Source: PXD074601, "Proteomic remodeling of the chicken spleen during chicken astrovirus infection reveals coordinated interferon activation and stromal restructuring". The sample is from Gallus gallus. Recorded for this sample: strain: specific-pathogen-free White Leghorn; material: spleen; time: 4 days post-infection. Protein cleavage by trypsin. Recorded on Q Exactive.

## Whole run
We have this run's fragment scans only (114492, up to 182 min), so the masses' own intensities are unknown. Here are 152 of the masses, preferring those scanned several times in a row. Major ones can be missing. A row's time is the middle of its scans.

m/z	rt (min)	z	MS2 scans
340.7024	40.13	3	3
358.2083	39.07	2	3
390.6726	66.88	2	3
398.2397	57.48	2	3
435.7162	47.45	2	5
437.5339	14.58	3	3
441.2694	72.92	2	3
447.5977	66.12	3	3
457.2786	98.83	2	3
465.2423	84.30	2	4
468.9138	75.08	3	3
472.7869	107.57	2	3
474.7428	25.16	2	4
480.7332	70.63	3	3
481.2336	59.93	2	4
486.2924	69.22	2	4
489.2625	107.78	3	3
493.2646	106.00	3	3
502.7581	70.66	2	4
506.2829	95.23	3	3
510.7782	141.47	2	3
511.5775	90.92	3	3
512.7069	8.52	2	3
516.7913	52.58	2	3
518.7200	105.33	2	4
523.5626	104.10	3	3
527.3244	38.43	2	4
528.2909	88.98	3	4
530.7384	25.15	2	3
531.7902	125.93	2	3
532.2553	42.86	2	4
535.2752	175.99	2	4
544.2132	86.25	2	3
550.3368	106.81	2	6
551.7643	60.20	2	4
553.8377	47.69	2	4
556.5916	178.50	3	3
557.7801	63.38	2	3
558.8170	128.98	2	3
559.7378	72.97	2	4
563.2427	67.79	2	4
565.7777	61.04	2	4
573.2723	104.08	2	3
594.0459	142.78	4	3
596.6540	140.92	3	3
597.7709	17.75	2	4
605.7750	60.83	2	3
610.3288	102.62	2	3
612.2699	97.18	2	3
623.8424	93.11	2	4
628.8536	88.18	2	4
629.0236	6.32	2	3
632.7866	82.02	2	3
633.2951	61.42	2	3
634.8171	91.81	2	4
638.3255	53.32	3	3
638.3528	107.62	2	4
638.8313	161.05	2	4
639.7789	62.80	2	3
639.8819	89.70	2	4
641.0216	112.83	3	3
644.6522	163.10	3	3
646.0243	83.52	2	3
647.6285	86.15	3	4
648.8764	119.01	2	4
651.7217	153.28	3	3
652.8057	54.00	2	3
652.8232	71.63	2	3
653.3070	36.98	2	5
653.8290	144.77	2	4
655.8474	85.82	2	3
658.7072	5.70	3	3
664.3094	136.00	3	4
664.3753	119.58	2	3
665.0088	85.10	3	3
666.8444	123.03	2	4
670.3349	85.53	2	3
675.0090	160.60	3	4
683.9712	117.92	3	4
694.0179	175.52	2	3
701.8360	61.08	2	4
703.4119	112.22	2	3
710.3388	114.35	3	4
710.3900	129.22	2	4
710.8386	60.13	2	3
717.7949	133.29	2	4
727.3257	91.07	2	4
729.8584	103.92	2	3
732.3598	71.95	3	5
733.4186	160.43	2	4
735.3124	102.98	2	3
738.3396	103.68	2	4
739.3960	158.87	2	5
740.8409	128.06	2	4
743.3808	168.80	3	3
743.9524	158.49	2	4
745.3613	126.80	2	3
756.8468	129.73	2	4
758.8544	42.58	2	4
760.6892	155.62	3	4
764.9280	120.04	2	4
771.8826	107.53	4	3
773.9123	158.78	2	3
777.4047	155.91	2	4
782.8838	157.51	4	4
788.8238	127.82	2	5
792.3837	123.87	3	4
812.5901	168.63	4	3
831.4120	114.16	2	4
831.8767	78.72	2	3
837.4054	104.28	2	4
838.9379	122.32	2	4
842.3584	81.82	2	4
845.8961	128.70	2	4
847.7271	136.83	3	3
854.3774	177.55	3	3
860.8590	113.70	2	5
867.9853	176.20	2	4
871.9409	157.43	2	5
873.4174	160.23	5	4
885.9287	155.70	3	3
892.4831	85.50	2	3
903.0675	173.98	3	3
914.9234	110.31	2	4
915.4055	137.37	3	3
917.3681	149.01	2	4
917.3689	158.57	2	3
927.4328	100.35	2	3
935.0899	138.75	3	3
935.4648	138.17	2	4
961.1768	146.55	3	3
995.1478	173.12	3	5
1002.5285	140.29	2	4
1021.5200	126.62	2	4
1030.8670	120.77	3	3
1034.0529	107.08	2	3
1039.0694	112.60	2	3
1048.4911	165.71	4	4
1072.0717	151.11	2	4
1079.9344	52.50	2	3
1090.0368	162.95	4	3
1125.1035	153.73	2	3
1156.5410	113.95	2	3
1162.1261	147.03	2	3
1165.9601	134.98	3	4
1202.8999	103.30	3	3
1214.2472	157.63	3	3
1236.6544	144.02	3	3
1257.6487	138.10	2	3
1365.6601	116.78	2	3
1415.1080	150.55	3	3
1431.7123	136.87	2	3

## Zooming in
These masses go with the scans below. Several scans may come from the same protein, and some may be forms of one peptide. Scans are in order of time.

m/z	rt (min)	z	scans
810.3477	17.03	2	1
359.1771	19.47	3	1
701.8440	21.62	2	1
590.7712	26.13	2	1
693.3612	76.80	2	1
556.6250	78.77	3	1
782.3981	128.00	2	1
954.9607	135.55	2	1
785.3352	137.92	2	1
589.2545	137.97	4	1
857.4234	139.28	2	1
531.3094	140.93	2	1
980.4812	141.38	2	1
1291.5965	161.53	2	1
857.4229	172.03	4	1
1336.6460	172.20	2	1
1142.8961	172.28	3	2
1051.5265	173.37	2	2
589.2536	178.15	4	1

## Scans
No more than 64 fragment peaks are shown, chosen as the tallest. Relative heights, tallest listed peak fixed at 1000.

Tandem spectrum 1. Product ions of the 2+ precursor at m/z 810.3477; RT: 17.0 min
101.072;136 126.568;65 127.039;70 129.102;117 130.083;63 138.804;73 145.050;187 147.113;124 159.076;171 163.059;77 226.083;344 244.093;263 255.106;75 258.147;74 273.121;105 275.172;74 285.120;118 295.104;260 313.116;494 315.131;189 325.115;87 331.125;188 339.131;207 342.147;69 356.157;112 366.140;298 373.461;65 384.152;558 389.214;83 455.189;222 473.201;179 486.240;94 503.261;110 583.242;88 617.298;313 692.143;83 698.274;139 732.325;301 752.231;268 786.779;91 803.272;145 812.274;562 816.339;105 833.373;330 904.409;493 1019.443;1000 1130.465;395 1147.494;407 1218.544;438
Likeliest peptide: ENSAAQDATDNNNQK (confidence 0.99)
Source protein: Tudor domain-containing protein 3 (TDRD3, Q5ZMS6)
Ion assignments: 1019.443 is y9, 384.152 is b4-H2O, 313.116 is b3-H2O, 904.409 is y8, 1218.544 is y11, 1147.494 is y10, 1130.465 is y10-NH3, 226.083 is b2-H2O, 833.373 is y7, 617.298 is y5, 732.325 is y6, 244.093 is b2, 455.189 is b5-H2O, 315.131 is internal-AQD, 331.125 is b3, 473.201 is b5, 159.076 is internal-SA, 698.274 is b7-H2O, 101.072 is imm Q, 147.113 is y1, 129.102 is y1-H2O, 503.261 is y4, 816.339 is y7-NH3, 273.121 is internal-NSA, 583.242 is b6-H2O, 389.214 is y3, 255.106 is internal-NSA-H2O, 275.172 is y2, 258.147 is y2-NH3

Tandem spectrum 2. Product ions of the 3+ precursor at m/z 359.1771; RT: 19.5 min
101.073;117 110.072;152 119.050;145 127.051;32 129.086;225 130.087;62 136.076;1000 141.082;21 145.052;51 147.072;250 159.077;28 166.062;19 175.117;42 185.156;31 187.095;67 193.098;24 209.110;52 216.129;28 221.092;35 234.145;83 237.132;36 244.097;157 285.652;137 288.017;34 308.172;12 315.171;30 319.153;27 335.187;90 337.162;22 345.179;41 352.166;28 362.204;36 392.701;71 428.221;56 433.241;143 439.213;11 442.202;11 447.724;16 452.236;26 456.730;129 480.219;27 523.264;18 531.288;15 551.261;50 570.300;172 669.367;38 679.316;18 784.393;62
Likeliest peptide: YGADVHAQSK (confidence 0.99)
Source protein: GA binding protein transcription factor beta subunit 1 (GABPB1, A0A8V0Z196)
Ion assignments: 136.076 is imm Y, 570.300 is y5, 110.072 is imm H, 433.241 is y4, 285.652 is y5^2, 456.730 is y9^2, 335.187 is y6^2, 234.145 is y2, 392.701 is y7^2, 130.087 is y1-NH3, 784.393 is y7, 428.221 is y8^2, 345.179 is y3-NH3, 669.367 is y6, 362.204 is y3, 237.132 is internal-VH, 221.092 is b2, 193.098 is a2, 337.162 is internal-HAQ, 447.724 is y9-H2O^2, 308.172 is internal-VHA

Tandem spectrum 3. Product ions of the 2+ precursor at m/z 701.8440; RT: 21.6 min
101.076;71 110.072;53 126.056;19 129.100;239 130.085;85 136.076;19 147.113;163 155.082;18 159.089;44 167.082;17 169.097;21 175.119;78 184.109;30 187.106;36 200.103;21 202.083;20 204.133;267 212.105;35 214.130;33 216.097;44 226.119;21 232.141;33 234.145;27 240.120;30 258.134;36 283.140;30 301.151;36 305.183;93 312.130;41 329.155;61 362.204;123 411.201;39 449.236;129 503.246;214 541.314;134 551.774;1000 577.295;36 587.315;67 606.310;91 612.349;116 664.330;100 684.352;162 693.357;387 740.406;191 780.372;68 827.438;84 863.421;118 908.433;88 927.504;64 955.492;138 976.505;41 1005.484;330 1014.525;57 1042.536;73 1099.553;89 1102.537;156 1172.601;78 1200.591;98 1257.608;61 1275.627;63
Likeliest peptide: VSNPPGASSPSTSSK (confidence 0.99)
Source protein: E3 ubiquitin-protein ligase CBL (CBL, A0A8V0ZY53)
Ion assignments: 551.774 is y12^2, 1005.484 is y11, 503.246 is y11^2, 147.113 is y1, 1102.537 is y12, 606.310 is y6, 908.433 is y10, 130.085 is y1-NH3, 780.372 is y8, 216.097 is internal-GAS, 187.106 is b2, 301.151 is b3, 283.140 is b3-H2O, 234.145 is y2, 169.097 is b2-H2O, 226.119 is internal-PGA
Probable co-eluting peptide: GRDVIAQSQSGTGK (2+, m/z 702.36): 204.133 is y2, 214.130 is b2, 305.183 is y3, 329.155 is b3, 362.204 is y4, 449.236 is y5, 577.295 is y6, 612.349 is b6, 664.330 is y7, 740.406 is b7, 827.438 is b8, 863.421 is y9, 955.492 is b9, 976.505 is y10, 1099.553 is b11, 1200.591 is b12

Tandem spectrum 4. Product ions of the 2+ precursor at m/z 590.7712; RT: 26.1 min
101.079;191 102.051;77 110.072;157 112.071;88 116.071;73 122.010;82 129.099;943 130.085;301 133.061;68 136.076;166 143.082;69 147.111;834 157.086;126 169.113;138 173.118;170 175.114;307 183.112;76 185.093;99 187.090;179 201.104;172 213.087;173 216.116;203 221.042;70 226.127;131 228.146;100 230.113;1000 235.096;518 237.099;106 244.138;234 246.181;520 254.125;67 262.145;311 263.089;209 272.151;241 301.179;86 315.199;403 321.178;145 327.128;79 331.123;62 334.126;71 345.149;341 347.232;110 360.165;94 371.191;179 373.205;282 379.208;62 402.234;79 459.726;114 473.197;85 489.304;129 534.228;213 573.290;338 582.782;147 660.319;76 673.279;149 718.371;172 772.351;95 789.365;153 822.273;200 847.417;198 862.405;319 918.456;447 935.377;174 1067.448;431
Likeliest peptide: IC[Methylthio]AENDKDVK (confidence 0.99)
Source protein: E3 ubiquitin-protein ligase CBL (CBL, A0A8V0ZY53)
Ion assignments: 147.111 is y1, 246.181 is y2, 235.096 is a2, 918.456 is y8, 1067.448 is y9, 130.085 is y1-NH3, 534.228 is y9^2, 263.089 is b2, 847.417 is y7, 718.371 is y6, 489.304 is y4, 459.726 is y8^2, 473.197 is internal-NDKD, 334.126 is b3

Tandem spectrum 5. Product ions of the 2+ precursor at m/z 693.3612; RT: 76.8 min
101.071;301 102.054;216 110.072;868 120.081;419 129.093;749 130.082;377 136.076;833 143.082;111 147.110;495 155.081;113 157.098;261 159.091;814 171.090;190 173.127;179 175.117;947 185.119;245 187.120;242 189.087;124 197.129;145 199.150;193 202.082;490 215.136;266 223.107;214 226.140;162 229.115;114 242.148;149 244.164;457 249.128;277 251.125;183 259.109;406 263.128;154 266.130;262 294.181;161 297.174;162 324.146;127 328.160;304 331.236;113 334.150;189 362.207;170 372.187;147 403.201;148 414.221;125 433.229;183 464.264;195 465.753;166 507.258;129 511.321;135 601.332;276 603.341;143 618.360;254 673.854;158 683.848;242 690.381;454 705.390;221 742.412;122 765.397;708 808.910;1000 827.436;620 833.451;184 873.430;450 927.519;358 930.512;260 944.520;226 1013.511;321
Likeliest peptide: NSGLWHSSLIDR selected as M+1 (confidence 0.90)
Source protein: Torsin family 1 member B (TOR1B, A0A1L1RTK2)
Ion assignments: 175.117 is y1, 110.072 is imm H, 159.091 is imm W, 827.436 is y7, 202.082 is b2, 690.381 is y6, 1013.511 is y8, 683.848 is parent-H2O^2, 372.187 is b4, 603.341 is y5, 507.258 is y8^2, 414.221 is y7^2

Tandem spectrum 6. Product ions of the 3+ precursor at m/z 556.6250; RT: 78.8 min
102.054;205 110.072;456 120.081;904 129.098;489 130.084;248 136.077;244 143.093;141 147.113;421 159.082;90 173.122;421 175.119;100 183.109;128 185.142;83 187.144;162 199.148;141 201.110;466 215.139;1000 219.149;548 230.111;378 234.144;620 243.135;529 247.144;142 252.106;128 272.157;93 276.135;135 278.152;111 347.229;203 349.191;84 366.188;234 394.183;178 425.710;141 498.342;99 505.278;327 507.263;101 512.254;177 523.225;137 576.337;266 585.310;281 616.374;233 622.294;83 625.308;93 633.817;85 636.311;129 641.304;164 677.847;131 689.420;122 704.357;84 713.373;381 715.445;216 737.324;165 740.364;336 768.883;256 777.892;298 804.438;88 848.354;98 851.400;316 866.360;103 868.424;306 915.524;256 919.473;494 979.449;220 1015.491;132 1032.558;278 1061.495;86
Likeliest peptide: no reliable match

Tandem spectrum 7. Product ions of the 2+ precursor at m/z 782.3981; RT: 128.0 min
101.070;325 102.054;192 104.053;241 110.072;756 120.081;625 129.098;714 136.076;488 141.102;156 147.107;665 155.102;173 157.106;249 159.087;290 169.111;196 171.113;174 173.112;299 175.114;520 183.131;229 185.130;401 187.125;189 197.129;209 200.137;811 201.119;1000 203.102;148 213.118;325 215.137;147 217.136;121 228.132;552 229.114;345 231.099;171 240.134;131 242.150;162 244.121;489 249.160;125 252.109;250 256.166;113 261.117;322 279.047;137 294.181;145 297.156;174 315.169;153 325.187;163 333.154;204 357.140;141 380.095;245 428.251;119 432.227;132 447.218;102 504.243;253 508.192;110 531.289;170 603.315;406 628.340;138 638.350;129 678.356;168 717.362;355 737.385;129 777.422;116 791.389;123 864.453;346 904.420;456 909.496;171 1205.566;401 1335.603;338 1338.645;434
Likeliest peptide: DLEPMLSVGVFNNK selected as M+1 (confidence 0.75); alternatively none of these (confidence 0.25)
Source protein: Torsin family 1 member B (TOR1B, A0A1L1RTK2), if the peptide is right
Ion assignments: 201.119 is a2, 120.081 is imm F, 603.315 is y11^2, 864.453 is y8, 229.114 is b2, 104.053 is imm M, 102.054 is imm E, 678.356 is y6, 777.422 is y7

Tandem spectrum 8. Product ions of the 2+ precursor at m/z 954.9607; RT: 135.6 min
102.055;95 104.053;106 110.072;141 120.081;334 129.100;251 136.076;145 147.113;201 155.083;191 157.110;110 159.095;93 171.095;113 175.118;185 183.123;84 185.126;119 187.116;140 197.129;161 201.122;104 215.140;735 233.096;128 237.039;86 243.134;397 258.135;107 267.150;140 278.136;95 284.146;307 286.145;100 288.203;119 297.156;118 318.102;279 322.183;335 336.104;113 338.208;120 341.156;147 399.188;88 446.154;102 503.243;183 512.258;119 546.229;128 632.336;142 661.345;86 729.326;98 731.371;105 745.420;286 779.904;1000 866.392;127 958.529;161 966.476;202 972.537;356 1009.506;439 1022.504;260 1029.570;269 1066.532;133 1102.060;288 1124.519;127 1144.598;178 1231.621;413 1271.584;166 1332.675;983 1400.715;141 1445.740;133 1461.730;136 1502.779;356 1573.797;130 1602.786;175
Likeliest peptide: C[Methylthio]SVAGITSDANVLTNELR (confidence 0.99)
Source protein: Proteasome subunit alpha type (PSMA4, F1NC02)
Ion assignments: 1332.675 is y12, 1231.621 is y11, 1502.779 is y14, 745.420 is y6, 1029.570 is y9, 175.118 is y1, 1144.598 is y10, 958.529 is y8, 632.336 is y5, 1445.740 is y13, 1573.797 is y15, 288.203 is y2, 336.104 is b3, 157.110 is y1-H2O, 446.154 is b5-H2O, 102.055 is imm E, 237.039 is b2

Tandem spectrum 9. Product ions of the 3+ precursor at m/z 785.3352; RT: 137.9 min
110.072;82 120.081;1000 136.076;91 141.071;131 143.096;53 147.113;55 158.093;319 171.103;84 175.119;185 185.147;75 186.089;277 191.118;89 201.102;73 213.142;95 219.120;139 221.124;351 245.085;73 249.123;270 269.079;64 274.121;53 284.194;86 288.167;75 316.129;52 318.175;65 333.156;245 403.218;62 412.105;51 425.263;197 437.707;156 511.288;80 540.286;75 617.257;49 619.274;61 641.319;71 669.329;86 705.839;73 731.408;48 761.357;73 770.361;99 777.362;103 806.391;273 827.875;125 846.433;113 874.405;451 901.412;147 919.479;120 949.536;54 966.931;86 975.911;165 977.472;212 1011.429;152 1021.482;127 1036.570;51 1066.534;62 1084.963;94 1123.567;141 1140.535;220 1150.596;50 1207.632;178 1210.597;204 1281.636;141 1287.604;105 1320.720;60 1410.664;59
Likeliest peptide: NAFAC[Methylthio]FDEEASGFIHEDHLR (confidence 0.99)
Source protein: Myosin regulatory light chain 2, smooth muscle major isoform (P02612)
Ion assignments: 120.081 is imm F, 158.093 is a2, 186.089 is b2, 806.391 is y6, 333.156 is b3, 1210.597 is y10, 425.263 is y3, 175.119 is y1, 975.911 is y16^2, 1011.429 is y17^2, 901.412 is y15^2, 1281.636 is y11, 1123.567 is y9, 827.875 is y14^2, 919.479 is y7, 770.361 is y13^2, 1084.963 is y18^2, 669.329 is y5, 110.072 is imm H, 540.286 is y4, 705.839 is y12^2, 761.357 is y13-H2O^2, 641.319 is y11^2, 1066.534 is y8, 1410.664 is y12, 316.129 is b3-NH3

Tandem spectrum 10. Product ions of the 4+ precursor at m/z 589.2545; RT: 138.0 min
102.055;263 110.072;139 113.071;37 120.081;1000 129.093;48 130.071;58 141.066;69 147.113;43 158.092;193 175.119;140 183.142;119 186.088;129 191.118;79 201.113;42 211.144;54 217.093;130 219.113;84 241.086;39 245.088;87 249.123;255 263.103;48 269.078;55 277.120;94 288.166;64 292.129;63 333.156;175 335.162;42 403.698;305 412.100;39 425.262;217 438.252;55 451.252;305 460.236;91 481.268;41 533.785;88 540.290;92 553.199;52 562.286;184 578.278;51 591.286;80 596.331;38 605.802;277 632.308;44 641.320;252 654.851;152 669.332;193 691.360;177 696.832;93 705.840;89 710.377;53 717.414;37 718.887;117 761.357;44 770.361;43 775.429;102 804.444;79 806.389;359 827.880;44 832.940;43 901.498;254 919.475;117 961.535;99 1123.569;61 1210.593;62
The same neutral mass as scan 9, in a different charge state and at about the same time. The peaks in common include that scan's y6, y7, y9, y10, y11^2, y12^2, y13^2 and y14^2.
Likeliest peptide: NAFAC[Methylthio]FDEEASGFIHEDHLR (confidence 0.99)
Source protein: Myosin regulatory light chain 2, smooth muscle major isoform (P02612)
Ion assignments: 120.081 is imm F, 806.389 is y6, 403.698 is y6^2, 605.802 is y10^2, 102.055 is imm E, 641.320 is y11^2, 425.262 is y3, 669.332 is y5, 158.092 is a2, 562.286 is y9^2, 333.156 is b3, 175.119 is y1, 110.072 is imm H, 186.088 is b2, 919.475 is y7, 696.832 is y12-H2O^2, 540.290 is y4, 460.236 is y7^2, 705.840 is y12^2, 219.113 is internal-AF, 191.118 is internal-AF-CO, 292.129 is internal-SGF, 1210.593 is y10, 1123.569 is y9, 263.103 is internal-FD, 827.880 is y14^2, 761.357 is y13-H2O^2, 632.308 is y11-H2O^2, 770.361 is y13^2, 412.100 is internal-C[Methylthio]FD

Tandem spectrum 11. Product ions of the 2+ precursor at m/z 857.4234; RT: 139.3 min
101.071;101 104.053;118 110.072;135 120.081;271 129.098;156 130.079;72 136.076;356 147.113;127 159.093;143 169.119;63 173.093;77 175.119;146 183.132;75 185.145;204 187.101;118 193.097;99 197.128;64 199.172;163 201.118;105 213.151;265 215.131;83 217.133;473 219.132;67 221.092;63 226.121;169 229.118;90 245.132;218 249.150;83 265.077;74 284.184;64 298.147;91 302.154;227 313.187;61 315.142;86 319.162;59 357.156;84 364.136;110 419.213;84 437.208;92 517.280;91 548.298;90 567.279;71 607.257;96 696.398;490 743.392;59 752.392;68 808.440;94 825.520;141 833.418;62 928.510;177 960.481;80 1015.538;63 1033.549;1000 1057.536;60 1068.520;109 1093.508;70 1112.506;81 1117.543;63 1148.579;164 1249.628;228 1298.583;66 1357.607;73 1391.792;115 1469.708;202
Likeliest peptide: VPATNTYSISGYGAAGGK (confidence 0.25); alternatively SLEAQADKYSTKEDK selected as M+1 (confidence 0.05); alternatively none of these (confidence 0.70)
The fragments do not clearly separate these candidates.
Source protein: Tyrosine-protein kinase receptor (ALK, A0A8V0Z3S3), if the peptide is right
Ion assignments for the first candidate: 136.076 is imm Y, 147.113 is y1, 567.279 is b6-NH3, 197.128 is b2

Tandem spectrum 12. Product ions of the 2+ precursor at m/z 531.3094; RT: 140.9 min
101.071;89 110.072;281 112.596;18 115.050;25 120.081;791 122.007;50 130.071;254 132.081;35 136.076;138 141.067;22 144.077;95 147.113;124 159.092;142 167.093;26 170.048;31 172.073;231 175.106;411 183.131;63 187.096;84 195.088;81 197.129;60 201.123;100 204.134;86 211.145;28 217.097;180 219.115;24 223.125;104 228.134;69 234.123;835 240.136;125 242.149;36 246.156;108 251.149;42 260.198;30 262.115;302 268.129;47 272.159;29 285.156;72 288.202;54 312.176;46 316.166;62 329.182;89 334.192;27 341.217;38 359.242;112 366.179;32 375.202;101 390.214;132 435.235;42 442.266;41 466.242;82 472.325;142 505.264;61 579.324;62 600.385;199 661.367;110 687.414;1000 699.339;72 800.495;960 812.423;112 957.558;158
Likeliest peptide: NFLSQLLAR (confidence 0.99)
Source protein: Torsin family 1 member B (TOR1B, A0A1L1RTK2)
Ion assignments: 687.414 is y6, 800.495 is y7, 234.123 is a2, 120.081 is imm F, 262.115 is b2, 600.385 is y5, 472.325 is y4, 359.242 is y3, 246.156 is y2, 375.202 is b3, 201.123 is internal-LS, 101.071 is imm Q, 329.182 is internal-LSQ, 442.266 is internal-LSQL, 242.149 is internal-QL

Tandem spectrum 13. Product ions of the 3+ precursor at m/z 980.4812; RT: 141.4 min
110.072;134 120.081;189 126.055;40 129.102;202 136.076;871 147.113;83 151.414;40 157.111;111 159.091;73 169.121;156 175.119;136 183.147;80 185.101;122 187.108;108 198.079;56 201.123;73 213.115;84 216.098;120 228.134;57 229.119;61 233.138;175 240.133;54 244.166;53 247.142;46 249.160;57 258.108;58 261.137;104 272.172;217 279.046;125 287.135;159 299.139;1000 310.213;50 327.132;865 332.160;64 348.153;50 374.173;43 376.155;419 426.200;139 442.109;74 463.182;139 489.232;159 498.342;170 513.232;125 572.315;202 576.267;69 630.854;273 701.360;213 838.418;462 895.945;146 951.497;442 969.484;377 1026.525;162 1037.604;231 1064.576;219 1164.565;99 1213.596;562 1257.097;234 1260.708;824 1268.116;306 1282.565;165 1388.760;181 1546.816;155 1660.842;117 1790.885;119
Likeliest peptide: YYVSPYDLFEDGTGAPVILHESNVPR selected as M+1 (confidence 0.99)
Source protein: Mediator of RNA polymerase II transcription subunit 1 (MED1, E1BUI5)
Ion assignments: 299.139 is a2, 136.076 is imm Y, 327.132 is b2, 1260.708 is y11, 1213.596 is y22^2, 838.418 is y7, 951.497 is y8, 969.484 is y18^2, 630.854 is y11^2, 1257.097 is y23^2, 1064.576 is y9, 272.172 is y2, 701.360 is y6, 572.315 is y5, 120.081 is imm F, 1388.760 is y13, 287.135 is internal-GTGA, 489.232 is internal-PYDL, 1546.816 is y15, 895.945 is y17^2, 426.200 is b3, 463.182 is internal-SPYD, 175.119 is y1, 110.072 is imm H, 513.232 is b4, 216.098 is internal-GTG, 1790.885 is y17, 187.108 is internal-VS, 201.123 is internal-DL-CO, 229.119 is internal-DL, 310.213 is internal-PVI, 348.153 is internal-SPY

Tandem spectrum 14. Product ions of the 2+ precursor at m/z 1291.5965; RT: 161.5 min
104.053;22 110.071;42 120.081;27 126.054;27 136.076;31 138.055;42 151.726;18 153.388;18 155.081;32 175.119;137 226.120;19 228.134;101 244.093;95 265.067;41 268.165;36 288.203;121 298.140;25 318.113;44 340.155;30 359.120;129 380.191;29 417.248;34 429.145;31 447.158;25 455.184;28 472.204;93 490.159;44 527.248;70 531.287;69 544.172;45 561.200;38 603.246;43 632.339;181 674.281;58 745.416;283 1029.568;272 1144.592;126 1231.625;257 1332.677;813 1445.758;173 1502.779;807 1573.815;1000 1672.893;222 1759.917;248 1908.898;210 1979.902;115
Relative to scan 8, the neutral mass is about 673.27 Da heavier. Recurring here: that scan's y6, y9, y10, y11, y12, y13, y14 and y15.
Likeliest peptide: LNEDMAC[Methylthio]SVAGITSDANVLTNELR (confidence 0.99)
Source protein: Proteasome subunit alpha type (PSMA4, F1NC02)
Ion assignments: 1573.815 is y15, 1332.677 is y12, 1502.779 is y14, 745.416 is y6, 1029.568 is y9, 1231.625 is y11, 1759.917 is y17, 1672.893 is y16, 1908.898 is y18, 632.339 is y5, 1445.758 is y13, 175.119 is y1, 359.120 is internal-NED, 1144.592 is y10, 288.203 is y2, 228.134 is b2, 244.093 is internal-NE, 472.204 is b4, 531.287 is y4, 674.281 is b6, 490.159 is internal-NEDM, 318.113 is internal-DMA, 603.246 is b5, 417.248 is y3, 104.053 is imm M

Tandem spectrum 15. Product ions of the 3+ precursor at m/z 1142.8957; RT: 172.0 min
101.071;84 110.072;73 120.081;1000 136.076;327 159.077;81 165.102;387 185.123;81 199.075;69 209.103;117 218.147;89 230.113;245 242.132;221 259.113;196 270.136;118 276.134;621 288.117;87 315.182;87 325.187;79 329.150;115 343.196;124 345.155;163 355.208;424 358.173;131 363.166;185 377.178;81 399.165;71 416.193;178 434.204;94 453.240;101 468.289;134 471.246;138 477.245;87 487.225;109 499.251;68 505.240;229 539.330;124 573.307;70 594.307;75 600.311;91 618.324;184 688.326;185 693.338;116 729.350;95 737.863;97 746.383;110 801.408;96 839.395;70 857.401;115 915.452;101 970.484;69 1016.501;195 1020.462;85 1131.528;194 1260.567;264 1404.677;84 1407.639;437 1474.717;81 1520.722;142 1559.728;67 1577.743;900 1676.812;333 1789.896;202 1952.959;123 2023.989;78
Likeliest peptide: FQSAAIGALQEASEAYLVGLFEDTNLC[Methylthio]AIHAK (confidence 0.99)
Source protein: Histone H3.3 (H3-IX, P84247)
Ion assignments: 120.081 is imm F, 1577.743 is y14, 276.134 is b2, 1407.639 is y12, 355.208 is y3, 1676.812 is y15, 136.076 is imm Y, 1260.567 is y11, 230.113 is internal-SAA, 505.240 is b5, 1789.896 is y16, 1016.501 is y9, 1131.528 is y10, 688.326 is y6, 363.166 is b3, 618.324 is b6, 416.193 is b4-H2O, 345.155 is b3-H2O, 1520.722 is y13, 468.289 is y4, 358.173 is internal-QSAA, 539.330 is y5, 343.196 is internal-SAAI, 1952.959 is y17, 209.103 is internal-HA, 746.383 is b8, 487.225 is b5-H2O, 915.452 is y8, 801.408 is y7, 729.350 is b8-NH3, 434.204 is b4, 600.311 is b6-H2O, 218.147 is y2, 477.245 is a5, 288.117 is internal-EAS, 101.071 is imm Q, 1474.717 is b15, 159.077 is internal-SA, 2023.989 is y18, 110.072 is imm H, 1559.728 is y14-H2O

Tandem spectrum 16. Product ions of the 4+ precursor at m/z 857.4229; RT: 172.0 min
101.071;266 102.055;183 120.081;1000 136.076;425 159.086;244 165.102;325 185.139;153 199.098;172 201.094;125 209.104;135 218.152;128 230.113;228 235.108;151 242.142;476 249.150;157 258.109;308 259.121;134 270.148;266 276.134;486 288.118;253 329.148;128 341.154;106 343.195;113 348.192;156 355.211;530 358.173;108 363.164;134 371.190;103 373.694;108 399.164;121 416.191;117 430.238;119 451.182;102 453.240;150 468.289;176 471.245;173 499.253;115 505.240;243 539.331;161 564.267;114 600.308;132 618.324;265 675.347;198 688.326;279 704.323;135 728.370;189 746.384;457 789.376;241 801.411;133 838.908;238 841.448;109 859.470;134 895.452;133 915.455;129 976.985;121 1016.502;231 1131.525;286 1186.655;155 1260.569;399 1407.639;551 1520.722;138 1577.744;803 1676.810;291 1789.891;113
Same neutral mass as scan 15, in a different charge state and at about the same time. Shared peaks include scan 15's y9, y10, y11, y12, y13, y14, y15 and y16.
Likeliest peptide: FQSAAIGALQEASEAYLVGLFEDTNLC[Methylthio]AIHAK (confidence 0.99)
Source protein: Histone H3.3 (H3-IX, P84247)
Ion assignments: 120.081 is imm F, 1577.744 is y14, 1407.639 is y12, 355.211 is y3, 276.134 is b2, 746.384 is b8, 136.076 is imm Y, 1260.569 is y11, 258.109 is internal-QE, 1676.810 is y15, 1131.525 is y10, 688.326 is y6, 101.071 is imm Q, 618.324 is b6, 288.118 is internal-EAS, 505.240 is b5, 789.376 is y14^2, 838.908 is y15^2, 1016.502 is y9, 230.113 is y6^3, 675.347 is b7, 728.370 is b8-H2O, 102.055 is imm E, 468.289 is y4, 539.331 is y5, 348.192 is internal-AYL, 235.108 is internal-AY, 1520.722 is y13, 704.323 is y12^2, 209.104 is internal-HA, 859.470 is b9, 363.164 is b3, 801.411 is y7, 895.452 is y16^2, 600.308 is b6-H2O, 915.455 is y8, 218.152 is y2, 329.148 is internal-QEA, 976.985 is y17^2, 416.191 is b4-H2O, 343.195 is internal-SAAI, 1789.891 is y16, 841.448 is b9-H2O, 358.173 is internal-QSAA, 371.190 is internal-LQE, 451.182 is internal-SEAY

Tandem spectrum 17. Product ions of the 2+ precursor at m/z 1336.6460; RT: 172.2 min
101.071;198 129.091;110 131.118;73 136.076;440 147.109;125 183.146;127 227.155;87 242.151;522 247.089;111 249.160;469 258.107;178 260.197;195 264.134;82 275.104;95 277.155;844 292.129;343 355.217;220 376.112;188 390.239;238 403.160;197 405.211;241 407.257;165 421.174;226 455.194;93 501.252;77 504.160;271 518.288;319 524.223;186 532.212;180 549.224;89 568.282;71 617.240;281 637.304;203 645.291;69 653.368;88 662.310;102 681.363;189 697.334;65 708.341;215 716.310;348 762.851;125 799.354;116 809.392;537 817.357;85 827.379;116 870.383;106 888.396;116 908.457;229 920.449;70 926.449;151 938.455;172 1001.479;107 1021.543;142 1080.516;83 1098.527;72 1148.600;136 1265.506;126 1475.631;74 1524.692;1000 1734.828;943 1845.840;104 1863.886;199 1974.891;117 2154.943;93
Likeliest peptide: YLLQYQEPIPC[Methylthio]EQLVTALC[Methylthio]DIK (confidence 0.99)
Source protein: Proteasome subunit alpha type (PSMA4, F1NC02)
Ion assignments: 1524.692 is y13, 1734.828 is y15, 277.155 is b2, 809.392 is y7, 242.151 is internal-LQ, 249.160 is a2, 136.076 is imm Y, 716.310 is internal-PC[Methylthio]EQLV, 292.129 is internal-QY, 617.240 is internal-PC[Methylthio]EQL, 504.160 is internal-PC[Methylthio]EQ, 405.211 is internal-LQY, 390.239 is b3, 908.457 is y8, 421.174 is internal-YQE, 708.341 is y6, 637.304 is y5, 1863.886 is b15, 101.071 is imm Q, 403.160 is internal-YQE-H2O, 260.197 is y2, 681.363 is b5, 524.223 is y4, 258.107 is internal-QE, 938.455 is b7, 1021.543 is y9, 1148.600 is b9, 762.851 is y13^2, 1974.891 is y17-NH3, 653.368 is a5, 264.134 is internal-QY-CO, 920.449 is b7-H2O

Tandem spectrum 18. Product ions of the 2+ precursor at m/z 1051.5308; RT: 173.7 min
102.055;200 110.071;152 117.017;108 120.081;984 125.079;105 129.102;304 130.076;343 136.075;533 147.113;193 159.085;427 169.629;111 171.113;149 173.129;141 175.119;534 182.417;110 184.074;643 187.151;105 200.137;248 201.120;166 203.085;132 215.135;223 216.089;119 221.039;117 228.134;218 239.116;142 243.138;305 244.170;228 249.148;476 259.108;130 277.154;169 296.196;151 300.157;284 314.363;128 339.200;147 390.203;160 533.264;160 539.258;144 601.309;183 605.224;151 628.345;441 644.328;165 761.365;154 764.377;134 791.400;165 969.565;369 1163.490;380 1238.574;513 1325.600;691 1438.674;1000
Likeliest peptide: unassigned

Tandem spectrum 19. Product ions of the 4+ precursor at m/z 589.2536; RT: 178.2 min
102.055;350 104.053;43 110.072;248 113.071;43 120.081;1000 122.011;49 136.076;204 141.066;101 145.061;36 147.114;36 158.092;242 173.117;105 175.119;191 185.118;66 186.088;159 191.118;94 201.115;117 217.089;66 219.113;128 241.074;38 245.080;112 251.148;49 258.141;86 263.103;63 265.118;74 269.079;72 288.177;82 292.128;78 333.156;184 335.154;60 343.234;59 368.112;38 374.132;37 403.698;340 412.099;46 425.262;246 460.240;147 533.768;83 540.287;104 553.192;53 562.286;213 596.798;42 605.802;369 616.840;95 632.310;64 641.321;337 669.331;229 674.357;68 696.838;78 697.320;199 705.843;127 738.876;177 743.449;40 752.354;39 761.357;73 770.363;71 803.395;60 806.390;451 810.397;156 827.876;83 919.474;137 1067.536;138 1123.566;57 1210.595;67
Same neutral mass as scan 9, in a different charge state, but 40 min later. Shared peaks include that scan's y6, y7, y9, y10, y11^2, y12^2, y13^2 and y14^2.
Likeliest peptide: NAFAC[Methylthio]FDEEASGFIHEDHLR (confidence 0.99)
Source protein: Myosin regulatory light chain 2, smooth muscle major isoform (P02612)
Ion assignments: 120.081 is imm F, 806.390 is y6, 605.802 is y10^2, 102.055 is imm E, 403.698 is y6^2, 641.321 is y11^2, 110.072 is imm H, 425.262 is y3, 158.092 is a2, 669.331 is y5, 562.286 is y9^2, 175.119 is y1, 333.156 is b3, 186.088 is b2, 460.240 is y7^2, 919.474 is y7, 219.113 is internal-AF, 705.843 is y12^2, 540.287 is y4, 191.118 is internal-AF-CO, 827.876 is y14^2, 292.128 is internal-SGF, 696.838 is y12-H2O^2, 761.357 is y13-H2O^2, 770.363 is y13^2, 1210.595 is y10, 632.310 is y11-H2O^2, 263.103 is internal-FD, 1123.566 is y9, 553.192 is b5, 251.148 is internal-IH, 412.099 is internal-C[Methylthio]FD, 596.798 is y10-H2O^2, 368.112 is internal-FAC[Methylthio], 145.061 is internal-SG

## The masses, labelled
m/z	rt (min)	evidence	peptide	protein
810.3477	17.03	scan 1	ENSAAQDATDNNNQK	TDRD3
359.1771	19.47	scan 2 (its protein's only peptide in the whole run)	YGADVHAQSK	GABPB1 (rests on one peptide)
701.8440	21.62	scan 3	VSNPPGASSPSTSSK	CBL
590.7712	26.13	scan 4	IC[Methylthio]AENDKDVK	CBL
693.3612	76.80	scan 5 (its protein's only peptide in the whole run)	NSGLWHSSLIDR selected as M+1	TOR1B (rests on one peptide)
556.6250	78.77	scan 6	unknown	-
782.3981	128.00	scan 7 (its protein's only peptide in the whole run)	DLEPMLSVGVFNNK selected as M+1 (uncertain)	TOR1B, if the peptide is right (rests on one peptide)
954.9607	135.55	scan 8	C[Methylthio]SVAGITSDANVLTNELR	PSMA4
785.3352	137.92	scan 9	NAFAC[Methylthio]FDEEASGFIHEDHLR	Myosin regulatory light chain 2, smooth muscle major isoform (P02612)
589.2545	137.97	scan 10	NAFAC[Methylthio]FDEEASGFIHEDHLR	Myosin regulatory light chain 2, smooth muscle major isoform (P02612)
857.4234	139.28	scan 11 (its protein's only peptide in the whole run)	VPATNTYSISGYGAAGGK (only a guess)	ALK, if the peptide is right (rests on one peptide)
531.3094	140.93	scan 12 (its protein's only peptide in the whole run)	NFLSQLLAR	TOR1B (rests on one peptide)
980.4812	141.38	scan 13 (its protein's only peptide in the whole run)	YYVSPYDLFEDGTGAPVILHESNVPR selected as M+1	MED1 (rests on one peptide)
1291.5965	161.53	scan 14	LNEDMAC[Methylthio]SVAGITSDANVLTNELR	PSMA4
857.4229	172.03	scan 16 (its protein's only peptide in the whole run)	FQSAAIGALQEASEAYLVGLFEDTNLC[Methylthio]AIHAK	H3-IX (rests on one peptide)
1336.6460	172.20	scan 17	YLLQYQEPIPC[Methylthio]EQLVTALC[Methylthio]DIK	PSMA4
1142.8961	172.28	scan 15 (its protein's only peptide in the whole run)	FQSAAIGALQEASEAYLVGLFEDTNLC[Methylthio]AIHAK	H3-IX (rests on one peptide)
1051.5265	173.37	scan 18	unknown	-
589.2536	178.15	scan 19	NAFAC[Methylthio]FDEEASGFIHEDHLR	Myosin regulatory light chain 2, smooth muscle major isoform (P02612)

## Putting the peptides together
- Scans 3 and 4: 2 peptides of E3 ubiquitin-protein ligase CBL (CBL, A0A8V0ZY53). These scans cover residues 367-376 and 491-505 of its 910 residues.
- Scans 5 and 12: 2 peptides of Torsin family 1 member B (TOR1B, A0A1L1RTK2). These scans cover residues 182-190 and 322-333 of its 410 residues. Scan 7 may belong here too.
- Scans 8, 14 and 17: 3 peptides of Proteasome subunit alpha type (PSMA4, F1NC02). These scans cover residues 68-91 and 97-118 of its 261 residues.